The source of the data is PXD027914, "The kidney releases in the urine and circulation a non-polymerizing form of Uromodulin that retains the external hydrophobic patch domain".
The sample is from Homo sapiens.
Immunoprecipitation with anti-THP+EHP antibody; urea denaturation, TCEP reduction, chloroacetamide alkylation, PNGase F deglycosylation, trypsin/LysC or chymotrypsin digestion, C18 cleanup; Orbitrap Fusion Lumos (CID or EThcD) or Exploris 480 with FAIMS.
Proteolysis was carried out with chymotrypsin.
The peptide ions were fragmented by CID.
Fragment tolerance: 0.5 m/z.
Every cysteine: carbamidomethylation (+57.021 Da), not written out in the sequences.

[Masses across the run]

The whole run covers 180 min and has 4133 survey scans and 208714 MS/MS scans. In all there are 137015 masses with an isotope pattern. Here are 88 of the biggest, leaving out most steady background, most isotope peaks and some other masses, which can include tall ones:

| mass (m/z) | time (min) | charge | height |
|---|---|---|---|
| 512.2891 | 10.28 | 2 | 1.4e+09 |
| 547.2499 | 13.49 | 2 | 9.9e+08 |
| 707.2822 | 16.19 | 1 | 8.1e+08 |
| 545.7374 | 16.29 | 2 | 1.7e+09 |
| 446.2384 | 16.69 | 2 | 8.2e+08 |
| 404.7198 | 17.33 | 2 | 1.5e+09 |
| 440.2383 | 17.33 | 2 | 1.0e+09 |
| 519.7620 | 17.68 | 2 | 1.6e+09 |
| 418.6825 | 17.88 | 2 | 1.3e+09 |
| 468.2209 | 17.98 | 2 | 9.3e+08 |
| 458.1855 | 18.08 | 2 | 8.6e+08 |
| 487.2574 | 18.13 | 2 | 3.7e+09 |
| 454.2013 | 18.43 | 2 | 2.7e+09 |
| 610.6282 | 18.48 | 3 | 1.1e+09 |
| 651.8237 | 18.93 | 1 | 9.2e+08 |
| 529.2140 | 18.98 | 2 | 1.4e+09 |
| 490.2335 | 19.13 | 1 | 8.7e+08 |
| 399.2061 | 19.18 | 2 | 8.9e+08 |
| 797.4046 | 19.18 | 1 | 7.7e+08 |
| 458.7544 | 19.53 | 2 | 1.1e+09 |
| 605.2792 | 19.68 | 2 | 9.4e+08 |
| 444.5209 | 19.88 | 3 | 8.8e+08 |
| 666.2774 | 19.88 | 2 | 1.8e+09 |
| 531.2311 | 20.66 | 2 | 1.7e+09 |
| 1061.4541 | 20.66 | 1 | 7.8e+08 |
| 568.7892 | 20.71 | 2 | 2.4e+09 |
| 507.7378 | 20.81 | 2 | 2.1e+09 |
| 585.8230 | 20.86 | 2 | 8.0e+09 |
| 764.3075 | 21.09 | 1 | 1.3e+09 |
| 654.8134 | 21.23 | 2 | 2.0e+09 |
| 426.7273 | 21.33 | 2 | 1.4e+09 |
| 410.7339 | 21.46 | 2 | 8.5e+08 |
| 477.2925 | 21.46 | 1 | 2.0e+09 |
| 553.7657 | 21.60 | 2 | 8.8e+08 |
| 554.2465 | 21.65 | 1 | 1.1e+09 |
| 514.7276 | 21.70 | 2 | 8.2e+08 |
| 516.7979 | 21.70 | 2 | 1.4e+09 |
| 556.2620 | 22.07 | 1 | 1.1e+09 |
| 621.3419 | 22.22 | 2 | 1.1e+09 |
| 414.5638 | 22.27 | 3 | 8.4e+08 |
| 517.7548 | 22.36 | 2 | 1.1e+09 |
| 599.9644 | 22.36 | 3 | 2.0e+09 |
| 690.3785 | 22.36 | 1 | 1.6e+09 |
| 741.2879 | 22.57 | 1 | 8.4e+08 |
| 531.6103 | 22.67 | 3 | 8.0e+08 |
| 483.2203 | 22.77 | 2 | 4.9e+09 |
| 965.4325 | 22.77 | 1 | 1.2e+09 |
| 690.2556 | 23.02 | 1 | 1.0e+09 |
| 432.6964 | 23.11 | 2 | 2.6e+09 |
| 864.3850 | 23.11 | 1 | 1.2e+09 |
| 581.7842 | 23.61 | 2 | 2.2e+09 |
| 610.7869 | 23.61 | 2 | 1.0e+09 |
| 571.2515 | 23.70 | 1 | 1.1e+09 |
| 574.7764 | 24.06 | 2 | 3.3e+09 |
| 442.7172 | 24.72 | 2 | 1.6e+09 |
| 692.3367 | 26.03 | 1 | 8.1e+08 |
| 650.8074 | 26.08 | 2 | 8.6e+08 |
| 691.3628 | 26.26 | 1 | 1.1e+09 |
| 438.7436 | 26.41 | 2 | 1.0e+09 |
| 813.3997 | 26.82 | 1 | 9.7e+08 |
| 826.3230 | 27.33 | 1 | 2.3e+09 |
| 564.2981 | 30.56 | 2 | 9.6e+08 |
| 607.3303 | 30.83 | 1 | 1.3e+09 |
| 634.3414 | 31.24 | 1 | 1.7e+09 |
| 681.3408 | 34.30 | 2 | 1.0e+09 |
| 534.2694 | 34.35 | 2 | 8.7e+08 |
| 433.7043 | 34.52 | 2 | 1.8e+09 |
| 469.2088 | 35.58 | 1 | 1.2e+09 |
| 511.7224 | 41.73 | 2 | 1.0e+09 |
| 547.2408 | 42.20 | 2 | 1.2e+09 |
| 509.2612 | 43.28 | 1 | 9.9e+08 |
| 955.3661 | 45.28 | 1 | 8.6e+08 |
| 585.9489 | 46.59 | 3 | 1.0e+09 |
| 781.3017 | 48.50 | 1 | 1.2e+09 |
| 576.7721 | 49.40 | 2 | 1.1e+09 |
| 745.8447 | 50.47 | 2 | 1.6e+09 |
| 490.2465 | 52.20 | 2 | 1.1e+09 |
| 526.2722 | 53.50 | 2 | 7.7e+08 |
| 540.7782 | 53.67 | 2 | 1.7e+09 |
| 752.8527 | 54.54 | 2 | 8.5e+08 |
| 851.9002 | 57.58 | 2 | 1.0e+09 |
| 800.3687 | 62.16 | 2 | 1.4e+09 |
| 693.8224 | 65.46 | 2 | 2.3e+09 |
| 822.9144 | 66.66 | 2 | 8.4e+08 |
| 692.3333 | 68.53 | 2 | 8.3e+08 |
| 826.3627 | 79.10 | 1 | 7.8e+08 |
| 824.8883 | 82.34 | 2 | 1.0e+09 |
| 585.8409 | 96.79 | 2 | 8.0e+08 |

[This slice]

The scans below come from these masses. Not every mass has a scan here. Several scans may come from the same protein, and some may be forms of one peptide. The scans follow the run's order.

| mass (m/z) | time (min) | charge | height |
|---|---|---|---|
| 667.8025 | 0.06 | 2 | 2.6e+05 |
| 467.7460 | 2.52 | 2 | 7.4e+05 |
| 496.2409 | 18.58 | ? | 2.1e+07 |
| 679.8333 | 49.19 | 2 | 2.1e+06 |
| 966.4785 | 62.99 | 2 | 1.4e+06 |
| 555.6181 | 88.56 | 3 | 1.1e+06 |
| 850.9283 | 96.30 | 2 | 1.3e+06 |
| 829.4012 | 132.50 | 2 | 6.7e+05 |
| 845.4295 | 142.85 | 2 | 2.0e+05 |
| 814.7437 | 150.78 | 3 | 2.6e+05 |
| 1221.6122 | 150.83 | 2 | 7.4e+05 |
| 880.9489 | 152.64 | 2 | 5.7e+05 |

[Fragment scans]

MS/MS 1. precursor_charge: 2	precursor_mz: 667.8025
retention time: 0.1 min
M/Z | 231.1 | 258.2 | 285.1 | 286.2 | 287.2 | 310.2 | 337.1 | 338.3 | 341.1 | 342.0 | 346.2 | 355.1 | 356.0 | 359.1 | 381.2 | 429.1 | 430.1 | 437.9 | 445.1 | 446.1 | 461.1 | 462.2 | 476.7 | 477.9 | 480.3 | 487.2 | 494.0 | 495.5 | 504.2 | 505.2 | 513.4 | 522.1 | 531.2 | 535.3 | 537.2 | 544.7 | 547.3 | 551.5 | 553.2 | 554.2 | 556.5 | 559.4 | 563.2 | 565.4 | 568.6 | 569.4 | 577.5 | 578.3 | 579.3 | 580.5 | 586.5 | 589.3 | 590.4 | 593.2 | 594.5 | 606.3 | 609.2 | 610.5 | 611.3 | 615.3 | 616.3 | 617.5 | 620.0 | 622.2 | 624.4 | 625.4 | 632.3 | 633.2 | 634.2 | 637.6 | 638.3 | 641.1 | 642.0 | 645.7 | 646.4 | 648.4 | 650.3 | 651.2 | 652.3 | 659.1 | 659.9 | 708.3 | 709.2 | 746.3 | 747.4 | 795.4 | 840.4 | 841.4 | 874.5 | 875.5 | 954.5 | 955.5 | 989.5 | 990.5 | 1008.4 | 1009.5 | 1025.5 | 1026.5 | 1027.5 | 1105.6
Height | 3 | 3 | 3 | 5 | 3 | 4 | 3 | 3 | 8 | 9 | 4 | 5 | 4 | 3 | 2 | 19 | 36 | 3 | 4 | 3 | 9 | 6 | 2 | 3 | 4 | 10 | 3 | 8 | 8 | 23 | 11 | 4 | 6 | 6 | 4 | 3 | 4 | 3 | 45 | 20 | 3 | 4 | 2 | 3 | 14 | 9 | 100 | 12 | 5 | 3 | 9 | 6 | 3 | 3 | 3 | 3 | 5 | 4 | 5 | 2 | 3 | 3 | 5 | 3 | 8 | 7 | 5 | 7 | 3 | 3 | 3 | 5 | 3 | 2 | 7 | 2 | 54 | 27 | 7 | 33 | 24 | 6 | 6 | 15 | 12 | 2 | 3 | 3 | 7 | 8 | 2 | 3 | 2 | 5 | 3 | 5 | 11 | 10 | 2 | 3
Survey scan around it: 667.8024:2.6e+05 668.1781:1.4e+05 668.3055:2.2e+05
Ranked matches:
#1 TEDDKHNNAKY (prob. 99%)
Source protein: Plastin-3 (PLS3, P13797)
Marked peaks: 577.5: b10++, 553.2: y9++, 659.1: prec-H2O++, 746.3: y6, 513.4: b9++, 1025.5: b9, 461.1: b4, 874.5: y7, 708.3: b6-H2O, 589.3: b5, 609.2: y5, 310.2: y2, 346.2: b3, 231.1: b2, 1008.4: b9-NH3, 840.4: b7, 989.5: y8, 381.2: y3, 954.5: b8

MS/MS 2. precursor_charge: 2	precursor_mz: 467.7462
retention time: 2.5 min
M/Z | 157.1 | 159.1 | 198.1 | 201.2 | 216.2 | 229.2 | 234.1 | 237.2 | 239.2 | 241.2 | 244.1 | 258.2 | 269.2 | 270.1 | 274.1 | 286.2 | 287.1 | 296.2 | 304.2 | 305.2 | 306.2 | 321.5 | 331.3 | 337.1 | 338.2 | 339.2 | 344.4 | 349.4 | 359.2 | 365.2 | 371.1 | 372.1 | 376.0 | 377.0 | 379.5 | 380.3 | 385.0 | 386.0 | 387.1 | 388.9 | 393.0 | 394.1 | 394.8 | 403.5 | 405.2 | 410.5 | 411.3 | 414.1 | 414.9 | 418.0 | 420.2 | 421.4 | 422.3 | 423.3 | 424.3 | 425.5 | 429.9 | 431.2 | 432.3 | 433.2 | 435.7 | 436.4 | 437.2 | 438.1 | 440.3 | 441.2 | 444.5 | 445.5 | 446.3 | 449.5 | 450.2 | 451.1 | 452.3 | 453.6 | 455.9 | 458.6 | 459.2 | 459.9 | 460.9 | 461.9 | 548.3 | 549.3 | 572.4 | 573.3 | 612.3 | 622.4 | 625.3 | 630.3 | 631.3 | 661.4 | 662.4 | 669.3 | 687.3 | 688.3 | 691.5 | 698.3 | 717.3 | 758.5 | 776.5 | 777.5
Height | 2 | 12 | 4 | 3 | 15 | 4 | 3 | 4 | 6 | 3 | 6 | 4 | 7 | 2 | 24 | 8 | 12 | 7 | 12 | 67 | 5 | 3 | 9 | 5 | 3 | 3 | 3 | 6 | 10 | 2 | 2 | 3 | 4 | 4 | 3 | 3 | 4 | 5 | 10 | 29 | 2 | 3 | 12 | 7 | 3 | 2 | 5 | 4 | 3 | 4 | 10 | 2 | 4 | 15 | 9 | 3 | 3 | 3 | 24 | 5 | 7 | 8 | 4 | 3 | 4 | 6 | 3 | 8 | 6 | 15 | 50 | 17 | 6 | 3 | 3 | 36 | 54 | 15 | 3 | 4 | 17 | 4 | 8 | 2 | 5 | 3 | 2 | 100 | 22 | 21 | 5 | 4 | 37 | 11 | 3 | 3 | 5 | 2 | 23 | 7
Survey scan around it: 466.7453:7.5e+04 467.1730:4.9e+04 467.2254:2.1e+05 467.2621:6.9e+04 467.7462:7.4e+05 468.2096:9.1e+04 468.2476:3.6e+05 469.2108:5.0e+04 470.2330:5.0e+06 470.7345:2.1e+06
Ranked matches:
#1 SADIKDSKA (prob. 99%)
Source protein: Plastin-3 (PLS3, P13797)
Marked peaks: 630.3: b6, 305.2: y3, 459.2: prec-H2O++, 388.9: y7++, 274.1: b3, 776.5: y7, 631.3: b6 isotope, 661.4: y6, 548.3: y5, 423.3: b8++, 159.1: b2, 359.2: a4 or b7++, 420.2: y4, 387.1: b4, 331.3: y6++, 777.5: y7 isotope, 717.3: b7, 612.3: b6-H2O, 662.4: y6 isotope, 549.3: y5 isotope, 421.4: y4 isotope, 758.5: y7-H2O

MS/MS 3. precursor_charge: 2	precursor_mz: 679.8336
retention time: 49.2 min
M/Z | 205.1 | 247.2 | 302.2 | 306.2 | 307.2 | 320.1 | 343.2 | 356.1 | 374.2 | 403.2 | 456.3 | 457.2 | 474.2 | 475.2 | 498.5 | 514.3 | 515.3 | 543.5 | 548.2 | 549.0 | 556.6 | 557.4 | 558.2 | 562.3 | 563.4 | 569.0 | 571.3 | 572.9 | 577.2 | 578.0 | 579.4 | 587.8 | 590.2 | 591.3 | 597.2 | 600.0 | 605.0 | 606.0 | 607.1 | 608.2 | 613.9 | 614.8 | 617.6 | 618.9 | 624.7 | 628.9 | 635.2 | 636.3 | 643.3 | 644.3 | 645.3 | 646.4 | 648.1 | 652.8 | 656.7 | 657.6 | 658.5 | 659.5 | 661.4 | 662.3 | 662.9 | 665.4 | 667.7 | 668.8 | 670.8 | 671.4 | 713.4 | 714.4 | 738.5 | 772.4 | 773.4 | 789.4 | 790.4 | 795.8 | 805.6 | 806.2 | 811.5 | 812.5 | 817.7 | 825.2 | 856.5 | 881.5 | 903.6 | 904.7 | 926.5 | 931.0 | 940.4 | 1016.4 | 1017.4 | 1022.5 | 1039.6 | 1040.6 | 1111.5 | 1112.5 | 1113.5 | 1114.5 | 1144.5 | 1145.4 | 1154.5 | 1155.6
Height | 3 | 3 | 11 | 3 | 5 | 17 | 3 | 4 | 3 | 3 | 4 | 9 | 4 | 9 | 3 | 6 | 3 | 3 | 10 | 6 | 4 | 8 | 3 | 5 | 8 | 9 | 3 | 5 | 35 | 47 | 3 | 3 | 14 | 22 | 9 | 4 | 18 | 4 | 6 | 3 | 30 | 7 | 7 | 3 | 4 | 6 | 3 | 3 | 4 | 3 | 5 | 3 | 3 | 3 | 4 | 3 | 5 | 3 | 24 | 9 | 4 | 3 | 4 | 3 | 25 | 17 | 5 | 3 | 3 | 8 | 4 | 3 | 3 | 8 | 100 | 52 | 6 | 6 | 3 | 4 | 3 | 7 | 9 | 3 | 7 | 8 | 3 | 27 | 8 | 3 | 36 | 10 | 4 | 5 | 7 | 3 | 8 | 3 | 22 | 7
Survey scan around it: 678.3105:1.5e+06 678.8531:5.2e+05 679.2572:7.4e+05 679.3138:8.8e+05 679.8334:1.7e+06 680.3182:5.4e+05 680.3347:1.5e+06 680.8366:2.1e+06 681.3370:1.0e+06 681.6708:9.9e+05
Ranked matches:
#1 LTKPENQDIDW (prob. 99%)
Source protein: Plastin-3 (PLS3, P13797)
Marked peaks: 578.0: b10++, 1039.6: b9, 1016.4: y8, 670.8: prec-H2O++, 1154.5: b10, 320.1: y2, 302.2: y2-H2O, 548.2: y4, 1040.6: b9 isotope, 1017.4: y8 isotope, 1144.5: y9, 1155.6: b10 isotope, 926.5: b8, 811.5: b7, 790.4: y6, 665.4: b6-H2O, 343.2: b3, 205.1: y1, 1022.5: b9-NH3, 1145.4: y9 isotope

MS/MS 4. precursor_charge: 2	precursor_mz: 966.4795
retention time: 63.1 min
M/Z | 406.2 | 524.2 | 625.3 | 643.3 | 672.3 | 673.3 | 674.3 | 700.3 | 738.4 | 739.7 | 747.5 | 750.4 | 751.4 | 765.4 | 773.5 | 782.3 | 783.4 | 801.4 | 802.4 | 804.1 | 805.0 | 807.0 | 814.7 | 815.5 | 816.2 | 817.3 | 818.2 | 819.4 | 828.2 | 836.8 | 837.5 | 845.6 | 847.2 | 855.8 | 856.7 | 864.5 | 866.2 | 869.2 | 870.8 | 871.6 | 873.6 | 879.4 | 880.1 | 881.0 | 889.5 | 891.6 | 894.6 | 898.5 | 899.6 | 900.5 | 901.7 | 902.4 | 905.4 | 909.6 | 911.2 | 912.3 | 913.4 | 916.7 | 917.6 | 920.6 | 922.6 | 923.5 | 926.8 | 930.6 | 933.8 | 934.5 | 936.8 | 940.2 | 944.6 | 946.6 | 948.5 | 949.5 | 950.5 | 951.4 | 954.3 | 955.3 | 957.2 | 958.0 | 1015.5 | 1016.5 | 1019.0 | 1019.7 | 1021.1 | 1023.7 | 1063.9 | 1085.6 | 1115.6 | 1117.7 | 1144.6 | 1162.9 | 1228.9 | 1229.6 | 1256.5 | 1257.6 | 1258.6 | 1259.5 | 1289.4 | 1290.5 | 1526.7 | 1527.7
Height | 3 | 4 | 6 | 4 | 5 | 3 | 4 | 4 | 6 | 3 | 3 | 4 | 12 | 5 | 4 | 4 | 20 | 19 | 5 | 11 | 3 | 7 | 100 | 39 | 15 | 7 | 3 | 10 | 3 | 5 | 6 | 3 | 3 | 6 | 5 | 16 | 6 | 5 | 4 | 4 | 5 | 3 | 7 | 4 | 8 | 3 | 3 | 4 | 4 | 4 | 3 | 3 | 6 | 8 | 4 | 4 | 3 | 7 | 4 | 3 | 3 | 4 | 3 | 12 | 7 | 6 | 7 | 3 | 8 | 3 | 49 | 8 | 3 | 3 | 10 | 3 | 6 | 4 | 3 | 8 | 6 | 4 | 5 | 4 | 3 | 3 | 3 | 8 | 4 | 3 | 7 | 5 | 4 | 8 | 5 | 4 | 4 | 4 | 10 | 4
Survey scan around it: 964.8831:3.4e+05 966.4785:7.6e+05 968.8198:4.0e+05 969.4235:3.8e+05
Against scan 3, this peptide measures about 573.29 Da heavier. The peaks in common include scan 3's y8 and y9. Moved by the same mass, divided by the ion's charge: scan 3's b3 to 916.7 (b8 here), b10++ to 864.5 (b15++ here).
Ranked matches:
#1 NKYPALTKPENQDIDW (prob. 90%)
Source protein: Plastin-3 (PLS3, P13797)
Marked peaks: 864.5: b15++, 1526.7: y13, 909.6: y15++, 1016.5: y8, 916.7: b8, 898.5: b8-H2O, 1256.5: b11, 1527.7: y13 isotope, 1144.6: y9, 917.6: b8 isotope, 406.2: b3

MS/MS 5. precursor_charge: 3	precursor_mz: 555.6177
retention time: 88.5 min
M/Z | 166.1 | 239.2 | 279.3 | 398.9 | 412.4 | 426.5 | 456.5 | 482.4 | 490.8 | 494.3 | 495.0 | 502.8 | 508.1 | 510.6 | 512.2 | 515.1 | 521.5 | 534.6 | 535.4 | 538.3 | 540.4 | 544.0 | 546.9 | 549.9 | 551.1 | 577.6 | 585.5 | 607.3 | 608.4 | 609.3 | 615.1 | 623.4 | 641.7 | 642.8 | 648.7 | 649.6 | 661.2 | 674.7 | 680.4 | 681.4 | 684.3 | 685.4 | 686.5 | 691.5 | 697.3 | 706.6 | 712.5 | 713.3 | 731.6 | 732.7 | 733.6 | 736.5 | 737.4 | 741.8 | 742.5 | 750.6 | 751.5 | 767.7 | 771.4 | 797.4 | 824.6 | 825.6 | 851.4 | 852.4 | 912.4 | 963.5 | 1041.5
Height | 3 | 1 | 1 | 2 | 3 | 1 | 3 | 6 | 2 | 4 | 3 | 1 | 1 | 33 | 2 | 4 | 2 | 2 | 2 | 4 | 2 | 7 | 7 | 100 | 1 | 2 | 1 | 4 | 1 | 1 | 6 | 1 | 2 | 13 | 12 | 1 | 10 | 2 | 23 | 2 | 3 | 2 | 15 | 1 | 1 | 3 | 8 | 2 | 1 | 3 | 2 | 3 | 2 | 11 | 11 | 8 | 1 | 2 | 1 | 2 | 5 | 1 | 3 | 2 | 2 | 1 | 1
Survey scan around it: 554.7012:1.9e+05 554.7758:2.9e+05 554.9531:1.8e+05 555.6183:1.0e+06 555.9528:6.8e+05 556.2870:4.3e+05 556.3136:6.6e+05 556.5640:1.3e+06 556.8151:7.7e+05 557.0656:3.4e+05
Ranked matches:
#1 QISKDELDELKEAF (prob. 99%)
Source protein: Plastin-3 (PLS3, P13797)
Marked peaks: 549.9: prec-H2O+++, 741.8: b13-H2O++ or b13-NH3++, 750.6: b13++, 712.5: y12++, 494.3: y4, 607.3: y5, 538.3: y9-H2O++, 684.3: b6-NH3, 166.1: y1, 736.5: y6, 851.4: y7, 608.4: y5 isotope

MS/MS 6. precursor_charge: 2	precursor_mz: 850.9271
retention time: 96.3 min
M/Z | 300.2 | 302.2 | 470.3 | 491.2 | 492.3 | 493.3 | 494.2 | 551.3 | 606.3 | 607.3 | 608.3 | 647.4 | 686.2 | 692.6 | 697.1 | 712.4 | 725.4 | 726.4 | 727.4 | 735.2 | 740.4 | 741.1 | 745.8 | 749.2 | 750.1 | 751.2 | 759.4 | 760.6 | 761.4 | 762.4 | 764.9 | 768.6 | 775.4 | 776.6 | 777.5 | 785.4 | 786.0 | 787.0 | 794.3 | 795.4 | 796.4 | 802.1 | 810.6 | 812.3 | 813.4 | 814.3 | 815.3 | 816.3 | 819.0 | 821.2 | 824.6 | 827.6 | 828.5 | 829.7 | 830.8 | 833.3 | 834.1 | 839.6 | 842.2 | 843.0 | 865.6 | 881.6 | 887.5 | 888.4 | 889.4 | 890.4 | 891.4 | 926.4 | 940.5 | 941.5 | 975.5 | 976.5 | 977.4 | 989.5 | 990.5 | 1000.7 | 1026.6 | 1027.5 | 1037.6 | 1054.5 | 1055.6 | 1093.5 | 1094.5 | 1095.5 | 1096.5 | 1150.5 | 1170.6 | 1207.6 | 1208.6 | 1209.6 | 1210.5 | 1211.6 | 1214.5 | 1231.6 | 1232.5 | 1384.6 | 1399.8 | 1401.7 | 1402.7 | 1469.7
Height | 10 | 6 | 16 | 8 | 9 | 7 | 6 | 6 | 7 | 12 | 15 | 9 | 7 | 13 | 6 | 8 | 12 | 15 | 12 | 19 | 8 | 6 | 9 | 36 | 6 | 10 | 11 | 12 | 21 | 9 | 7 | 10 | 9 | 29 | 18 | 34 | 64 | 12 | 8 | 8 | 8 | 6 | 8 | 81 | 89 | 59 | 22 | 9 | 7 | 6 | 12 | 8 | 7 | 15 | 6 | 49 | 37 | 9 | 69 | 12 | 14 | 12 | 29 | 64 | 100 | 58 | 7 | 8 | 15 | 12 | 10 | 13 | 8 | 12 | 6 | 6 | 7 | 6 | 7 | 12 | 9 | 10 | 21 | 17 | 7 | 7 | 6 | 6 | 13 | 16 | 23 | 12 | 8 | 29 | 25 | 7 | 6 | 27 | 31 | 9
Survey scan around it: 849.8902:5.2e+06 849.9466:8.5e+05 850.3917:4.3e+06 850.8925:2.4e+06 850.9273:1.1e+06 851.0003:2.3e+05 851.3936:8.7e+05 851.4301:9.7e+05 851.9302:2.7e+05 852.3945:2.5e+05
Ranked matches:
#1 SLVGIGGQDLNDGNQTL (prob. 90%)
Source protein: Plastin-3 (PLS3, P13797)
Marked peaks: 842.2: prec-H2O++, 1231.6: y12, 1401.7: y14, 1232.5: y12 isotope, 761.4: y7, 1209.6: b13-NH3, 470.3: b5, 940.5: b10, 1208.6: b13-H2O, 1054.5: b11, 989.5: y9, 300.2: b3, 762.4: y7 isotope, 647.4: y6, 1055.6: b11 isotope, 712.4: b8, 827.6: b9, 1214.5: y12-NH3, 810.6: b9-NH3, 1026.6: a11, 1037.6: b11-NH3, 1384.6: y14-NH3, 990.5: y9 isotope

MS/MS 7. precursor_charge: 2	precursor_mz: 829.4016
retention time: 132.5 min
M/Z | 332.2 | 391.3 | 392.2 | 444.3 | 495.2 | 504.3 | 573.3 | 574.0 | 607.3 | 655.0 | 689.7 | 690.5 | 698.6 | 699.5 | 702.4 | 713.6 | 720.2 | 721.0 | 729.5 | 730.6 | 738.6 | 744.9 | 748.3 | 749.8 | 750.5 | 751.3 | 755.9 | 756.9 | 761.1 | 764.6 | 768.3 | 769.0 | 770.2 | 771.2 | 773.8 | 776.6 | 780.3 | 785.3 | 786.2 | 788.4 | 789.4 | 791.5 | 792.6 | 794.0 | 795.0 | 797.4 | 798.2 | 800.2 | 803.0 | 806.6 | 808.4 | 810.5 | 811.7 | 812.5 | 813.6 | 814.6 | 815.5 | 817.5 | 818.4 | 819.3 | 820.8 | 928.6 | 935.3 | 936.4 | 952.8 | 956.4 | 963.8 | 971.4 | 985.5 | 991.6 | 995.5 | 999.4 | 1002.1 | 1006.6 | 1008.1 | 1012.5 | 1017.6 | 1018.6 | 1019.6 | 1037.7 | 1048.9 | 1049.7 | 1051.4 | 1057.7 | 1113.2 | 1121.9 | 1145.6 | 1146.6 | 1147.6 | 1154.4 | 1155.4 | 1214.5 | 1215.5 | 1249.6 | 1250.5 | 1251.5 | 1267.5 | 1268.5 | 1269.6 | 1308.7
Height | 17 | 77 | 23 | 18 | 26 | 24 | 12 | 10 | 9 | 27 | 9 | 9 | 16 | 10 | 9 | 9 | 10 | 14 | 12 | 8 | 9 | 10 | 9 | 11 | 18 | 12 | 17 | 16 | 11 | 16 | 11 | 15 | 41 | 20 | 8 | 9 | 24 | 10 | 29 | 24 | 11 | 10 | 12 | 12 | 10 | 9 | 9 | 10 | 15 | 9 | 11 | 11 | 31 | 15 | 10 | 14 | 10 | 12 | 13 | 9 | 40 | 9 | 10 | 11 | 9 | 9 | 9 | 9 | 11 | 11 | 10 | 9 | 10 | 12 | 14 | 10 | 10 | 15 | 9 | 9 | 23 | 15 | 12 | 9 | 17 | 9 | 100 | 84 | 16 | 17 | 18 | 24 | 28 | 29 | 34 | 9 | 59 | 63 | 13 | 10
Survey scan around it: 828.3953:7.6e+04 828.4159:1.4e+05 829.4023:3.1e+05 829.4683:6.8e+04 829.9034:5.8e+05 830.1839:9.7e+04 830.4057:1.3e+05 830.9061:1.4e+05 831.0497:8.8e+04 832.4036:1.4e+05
Ranked matches:
#1 N[+0.9840]FSYPICEAALPKF (prob. 95%)
Source protein: Lymphocyte antigen 86 (LY86, O95711)
Marked peaks: 1145.6: y10, 1146.6: y10 isotope, 391.3: y3, 1267.5: b11, 820.8: prec-H2O++, 1250.5: b11-NH3, 1249.6: b11-H2O, 655.0: y11++, 495.2: b4-H2O, 504.3: y4, 392.2: y3 isotope, 1154.4: b10, 332.2: b3-H2O, 698.6: y12++, 1012.5: b8, 1308.7: y11, 1251.5: b11-NH3 isotope

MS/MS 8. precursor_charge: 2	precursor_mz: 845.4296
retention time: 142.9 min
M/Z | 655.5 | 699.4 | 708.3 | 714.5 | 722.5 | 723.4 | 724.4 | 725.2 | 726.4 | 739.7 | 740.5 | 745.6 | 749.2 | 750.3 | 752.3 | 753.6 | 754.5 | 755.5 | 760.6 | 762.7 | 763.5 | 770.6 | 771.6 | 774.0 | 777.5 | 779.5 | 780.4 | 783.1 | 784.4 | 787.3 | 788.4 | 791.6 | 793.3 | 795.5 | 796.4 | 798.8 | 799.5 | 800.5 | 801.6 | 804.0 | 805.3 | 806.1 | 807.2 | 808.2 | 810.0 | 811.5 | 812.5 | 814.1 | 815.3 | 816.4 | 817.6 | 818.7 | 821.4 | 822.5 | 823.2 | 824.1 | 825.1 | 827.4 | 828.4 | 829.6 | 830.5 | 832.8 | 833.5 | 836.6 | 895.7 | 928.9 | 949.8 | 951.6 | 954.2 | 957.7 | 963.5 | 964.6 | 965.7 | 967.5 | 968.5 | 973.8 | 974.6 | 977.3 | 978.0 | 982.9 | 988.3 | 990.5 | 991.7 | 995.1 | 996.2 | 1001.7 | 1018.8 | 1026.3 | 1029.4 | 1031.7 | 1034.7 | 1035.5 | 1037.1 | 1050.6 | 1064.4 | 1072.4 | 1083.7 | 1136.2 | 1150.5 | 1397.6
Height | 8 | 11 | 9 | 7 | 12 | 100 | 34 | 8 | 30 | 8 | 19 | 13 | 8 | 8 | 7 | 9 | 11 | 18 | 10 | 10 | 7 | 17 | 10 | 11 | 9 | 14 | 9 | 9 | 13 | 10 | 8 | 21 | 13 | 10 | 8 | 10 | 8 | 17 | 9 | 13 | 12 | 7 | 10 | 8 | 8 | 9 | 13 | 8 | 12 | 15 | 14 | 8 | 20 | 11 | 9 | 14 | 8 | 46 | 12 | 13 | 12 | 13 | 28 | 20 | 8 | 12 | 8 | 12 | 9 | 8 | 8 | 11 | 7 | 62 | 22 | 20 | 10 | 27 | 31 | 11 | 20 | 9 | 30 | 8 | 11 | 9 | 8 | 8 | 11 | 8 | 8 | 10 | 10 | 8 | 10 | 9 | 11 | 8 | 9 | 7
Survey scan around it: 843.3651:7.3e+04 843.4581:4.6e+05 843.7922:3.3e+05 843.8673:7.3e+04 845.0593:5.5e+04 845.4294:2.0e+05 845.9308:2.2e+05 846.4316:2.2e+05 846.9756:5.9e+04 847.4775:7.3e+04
Ranked matches:
#1 VVDLIDAIQPGCINY (prob. 85%)
Source protein: Plastin-3 (PLS3, P13797)
Marked peaks: 723.4: y6, 967.5: b9, 724.4: y6 isotope, 726.4: b7, 968.5: b9 isotope, 821.4: b8-H2O, 836.6: prec-H2O++, 822.5: b8-H2O isotope, 964.6: y8, 1035.5: y9, 708.3: b7-H2O, 1150.5: y10, 655.5: b6, 965.7: y8 isotope

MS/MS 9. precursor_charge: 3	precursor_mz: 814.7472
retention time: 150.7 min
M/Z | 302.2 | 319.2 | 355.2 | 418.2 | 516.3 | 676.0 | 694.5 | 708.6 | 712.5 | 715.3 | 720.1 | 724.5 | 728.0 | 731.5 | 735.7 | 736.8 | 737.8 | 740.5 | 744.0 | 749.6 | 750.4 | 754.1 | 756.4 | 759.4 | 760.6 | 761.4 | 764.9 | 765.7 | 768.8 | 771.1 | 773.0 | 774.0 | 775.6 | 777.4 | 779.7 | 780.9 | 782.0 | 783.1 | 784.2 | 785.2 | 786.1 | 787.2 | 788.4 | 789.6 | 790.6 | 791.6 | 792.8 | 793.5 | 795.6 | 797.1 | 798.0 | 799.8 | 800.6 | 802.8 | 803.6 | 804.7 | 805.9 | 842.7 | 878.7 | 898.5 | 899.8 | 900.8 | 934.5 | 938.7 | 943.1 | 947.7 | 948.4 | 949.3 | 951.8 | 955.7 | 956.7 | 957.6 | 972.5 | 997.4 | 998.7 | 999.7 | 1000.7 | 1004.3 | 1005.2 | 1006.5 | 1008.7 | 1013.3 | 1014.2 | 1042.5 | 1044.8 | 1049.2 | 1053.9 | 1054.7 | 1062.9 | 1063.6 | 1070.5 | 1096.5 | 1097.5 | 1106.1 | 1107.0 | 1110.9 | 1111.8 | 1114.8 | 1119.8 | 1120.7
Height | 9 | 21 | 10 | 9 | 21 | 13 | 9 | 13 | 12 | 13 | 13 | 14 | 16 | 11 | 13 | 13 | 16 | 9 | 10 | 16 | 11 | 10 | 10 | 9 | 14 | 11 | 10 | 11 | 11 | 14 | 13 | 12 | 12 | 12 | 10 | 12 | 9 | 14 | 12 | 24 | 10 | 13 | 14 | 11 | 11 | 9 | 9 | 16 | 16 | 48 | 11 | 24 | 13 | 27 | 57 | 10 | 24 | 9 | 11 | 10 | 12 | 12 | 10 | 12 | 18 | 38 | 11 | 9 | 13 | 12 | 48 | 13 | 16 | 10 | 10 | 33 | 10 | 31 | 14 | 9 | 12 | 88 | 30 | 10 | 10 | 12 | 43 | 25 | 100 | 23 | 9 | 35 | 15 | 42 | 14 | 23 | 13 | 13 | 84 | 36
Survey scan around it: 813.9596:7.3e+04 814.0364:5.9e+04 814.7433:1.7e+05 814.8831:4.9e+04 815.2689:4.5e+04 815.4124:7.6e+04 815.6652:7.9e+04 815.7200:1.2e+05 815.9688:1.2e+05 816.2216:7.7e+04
Ranked matches:
#1 TLNVLEDLGDGQKANDDIIVNW (prob. 99%)
Source protein: Plastin-3 (PLS3, P13797)
Marked peaks: 1062.9: b20++, 1013.3: b19++, 1119.8: b21++, 956.7: b18++, 947.7: b18-H2O++, 785.2: b15++ or b7, 319.2: y2, 728.0: b14++, 1114.8: y20++, 773.0: y14++, 898.5: b8, 418.2: y3, 842.7: b16++, 759.4: y6, 1070.5: b10

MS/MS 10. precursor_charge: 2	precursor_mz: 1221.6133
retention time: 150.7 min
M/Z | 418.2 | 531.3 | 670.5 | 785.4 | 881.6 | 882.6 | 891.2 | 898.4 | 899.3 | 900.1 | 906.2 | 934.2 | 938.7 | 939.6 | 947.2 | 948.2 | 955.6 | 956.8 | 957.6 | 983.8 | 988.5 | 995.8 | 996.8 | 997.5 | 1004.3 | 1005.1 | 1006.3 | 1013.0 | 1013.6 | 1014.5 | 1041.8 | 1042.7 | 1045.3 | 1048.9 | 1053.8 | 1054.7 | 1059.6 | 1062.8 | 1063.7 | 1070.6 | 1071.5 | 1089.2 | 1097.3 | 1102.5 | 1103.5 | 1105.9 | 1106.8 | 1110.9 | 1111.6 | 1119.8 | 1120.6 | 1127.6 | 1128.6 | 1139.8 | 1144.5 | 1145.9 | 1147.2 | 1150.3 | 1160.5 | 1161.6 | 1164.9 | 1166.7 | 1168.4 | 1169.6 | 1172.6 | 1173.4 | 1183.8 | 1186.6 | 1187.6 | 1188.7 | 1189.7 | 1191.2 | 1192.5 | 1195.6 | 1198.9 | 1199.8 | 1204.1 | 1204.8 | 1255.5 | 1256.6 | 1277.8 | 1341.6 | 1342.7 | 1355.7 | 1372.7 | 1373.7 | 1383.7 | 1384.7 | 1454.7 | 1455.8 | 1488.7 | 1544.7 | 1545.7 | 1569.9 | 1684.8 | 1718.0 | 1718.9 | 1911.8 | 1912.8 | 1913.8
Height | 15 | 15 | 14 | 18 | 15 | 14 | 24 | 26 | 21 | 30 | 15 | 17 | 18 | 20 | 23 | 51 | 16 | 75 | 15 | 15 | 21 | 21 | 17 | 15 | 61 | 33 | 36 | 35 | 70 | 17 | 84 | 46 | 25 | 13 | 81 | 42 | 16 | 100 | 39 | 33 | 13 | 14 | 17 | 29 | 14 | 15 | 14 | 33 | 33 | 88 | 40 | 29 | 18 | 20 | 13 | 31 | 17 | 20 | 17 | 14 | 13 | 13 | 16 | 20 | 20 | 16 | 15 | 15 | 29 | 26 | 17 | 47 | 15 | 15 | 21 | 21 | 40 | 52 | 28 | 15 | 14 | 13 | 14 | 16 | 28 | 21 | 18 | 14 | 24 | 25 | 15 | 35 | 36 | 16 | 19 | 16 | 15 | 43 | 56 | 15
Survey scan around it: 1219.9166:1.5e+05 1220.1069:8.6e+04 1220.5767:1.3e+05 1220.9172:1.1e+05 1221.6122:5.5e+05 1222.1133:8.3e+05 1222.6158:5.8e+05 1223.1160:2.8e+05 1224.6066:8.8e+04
Same neutral mass as scan 9, at another charge and at about the same time. Recurring here: that scan's b8, b10, b18++, b19++, b20++, b21++ and y3.
Ranked matches:
#1 TLNVLEDLGDGQKANDDIIVNW (prob. 99%)
Source protein: Plastin-3 (PLS3, P13797)
Marked peaks: 1062.8: b20++, 1119.8: b21++, 956.8: b18++, 1912.8: b18 isotope, 1911.8: b18, 1545.7: y14 isotope, 1544.7: y14, 1013.0: b19++, 1070.6: b10, 1127.6: b11, 1187.6: y10, 1255.5: b12, 1372.7: y12, 1188.7: y10 isotope, 898.4: b8, 1455.8: b14 isotope, 1454.7: b14, 1373.7: y12 isotope, 988.5: y8, 1169.6: y10-H2O, 785.4: b7, 1128.6: b11 isotope, 1383.7: b13, 955.6: b9, 1059.6: y9, 1355.7: y12-NH3 or a13, 1256.6: b12 isotope, 531.3: y4, 881.6: b8-NH3, 418.2: y3, 1384.7: b13 isotope, 670.5: b6, 1071.5: b10 isotope

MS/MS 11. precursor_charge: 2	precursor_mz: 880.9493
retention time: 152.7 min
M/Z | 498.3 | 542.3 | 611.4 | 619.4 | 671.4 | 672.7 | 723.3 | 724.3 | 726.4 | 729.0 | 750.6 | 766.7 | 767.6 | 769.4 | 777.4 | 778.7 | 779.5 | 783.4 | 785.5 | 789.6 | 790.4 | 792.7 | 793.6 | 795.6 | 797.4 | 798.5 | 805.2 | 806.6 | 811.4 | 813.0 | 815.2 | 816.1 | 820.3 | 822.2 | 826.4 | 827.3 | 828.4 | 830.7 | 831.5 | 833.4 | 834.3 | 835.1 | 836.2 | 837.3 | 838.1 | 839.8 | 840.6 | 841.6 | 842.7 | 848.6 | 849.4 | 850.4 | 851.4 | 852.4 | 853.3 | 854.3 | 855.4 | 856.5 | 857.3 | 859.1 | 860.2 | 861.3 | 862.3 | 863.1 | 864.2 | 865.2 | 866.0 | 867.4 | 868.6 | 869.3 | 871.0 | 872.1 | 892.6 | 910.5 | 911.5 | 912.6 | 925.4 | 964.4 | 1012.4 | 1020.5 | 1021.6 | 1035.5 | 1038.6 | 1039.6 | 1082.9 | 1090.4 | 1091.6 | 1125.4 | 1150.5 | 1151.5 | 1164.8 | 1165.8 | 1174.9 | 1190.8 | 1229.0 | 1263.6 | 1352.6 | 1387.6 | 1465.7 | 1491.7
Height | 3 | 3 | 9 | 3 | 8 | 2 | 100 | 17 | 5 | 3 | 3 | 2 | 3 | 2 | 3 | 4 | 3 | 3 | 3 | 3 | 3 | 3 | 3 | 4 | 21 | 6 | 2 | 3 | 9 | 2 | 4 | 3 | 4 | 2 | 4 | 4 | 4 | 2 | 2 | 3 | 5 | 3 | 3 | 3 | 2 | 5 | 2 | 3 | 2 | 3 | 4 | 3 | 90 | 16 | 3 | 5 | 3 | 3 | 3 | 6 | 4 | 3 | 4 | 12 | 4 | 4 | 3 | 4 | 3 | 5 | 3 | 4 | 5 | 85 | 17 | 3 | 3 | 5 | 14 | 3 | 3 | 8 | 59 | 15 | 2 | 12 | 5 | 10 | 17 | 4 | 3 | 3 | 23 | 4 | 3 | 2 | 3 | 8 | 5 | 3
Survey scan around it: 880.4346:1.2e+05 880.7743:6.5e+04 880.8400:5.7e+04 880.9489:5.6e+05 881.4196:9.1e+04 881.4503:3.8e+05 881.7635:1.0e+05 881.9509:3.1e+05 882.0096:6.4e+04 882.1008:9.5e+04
Relative to scan 8, the neutral mass is about 71.04 Da heavier. Shared peaks include that scan's y6, y8, y9 and y10. Shifted by that mass: scan 8's b6 to 726.4 (b7 here), b7 to 797.4 (b8 here), b9 to 1038.6 (b10 here).
Ranked matches:
#1 AVVDLIDAIQPGCINY (prob. 99%)
Source protein: Plastin-3 (PLS3, P13797)
Marked peaks: 723.3: y6, 851.4: y7, 910.5: b9, 1038.6: b10, 797.4: b8, 911.5: b9 isotope, 724.3: y6 isotope, 1150.5: y10, 852.4: y7 isotope, 1039.6: b10 isotope, 611.4: b6, 1035.5: y9, 798.5: b8 isotope, 964.4: y8, 834.3: y7-NH3, 726.4: b7, 892.6: b9-H2O, 1465.7: b14, 1151.5: y10 isotope, 833.4: y7-H2O, 1020.5: b10-H2O, 1491.7: y13, 1352.6: b13, 498.3: b5, 1263.6: y11

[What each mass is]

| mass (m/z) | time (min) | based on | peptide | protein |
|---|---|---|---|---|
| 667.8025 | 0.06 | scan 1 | TEDDKHNNAKY | PLS3 |
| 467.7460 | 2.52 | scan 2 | SADIKDSKA | PLS3 |
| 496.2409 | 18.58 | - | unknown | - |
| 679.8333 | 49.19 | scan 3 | LTKPENQDIDW | PLS3 |
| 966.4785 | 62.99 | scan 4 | NKYPALTKPENQDIDW | PLS3 |
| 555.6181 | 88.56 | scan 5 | QISKDELDELKEAF | PLS3 |
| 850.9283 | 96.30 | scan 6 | SLVGIGGQDLNDGNQTL | PLS3 |
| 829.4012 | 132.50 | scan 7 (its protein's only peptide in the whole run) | N[+0.9840]FSYPICEAALPKF | LY86 (rests on one peptide) |
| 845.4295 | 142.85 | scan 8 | VVDLIDAIQPGCINY | PLS3 |
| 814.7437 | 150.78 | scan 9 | TLNVLEDLGDGQKANDDIIVNW | PLS3 |
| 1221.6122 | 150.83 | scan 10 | TLNVLEDLGDGQKANDDIIVNW | PLS3 |
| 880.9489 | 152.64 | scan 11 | AVVDLIDAIQPGCINY | PLS3 |

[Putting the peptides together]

- Scans 1, 2, 3, 4, 5, 6, 8, 9, 10 and 11: 9 peptides of Plastin-3 (PLS3, P13797). These scans cover residues 8-21, 293-301, 375-390, 477-493, 506-527, 554-569 and 578-588 of its 630 residues.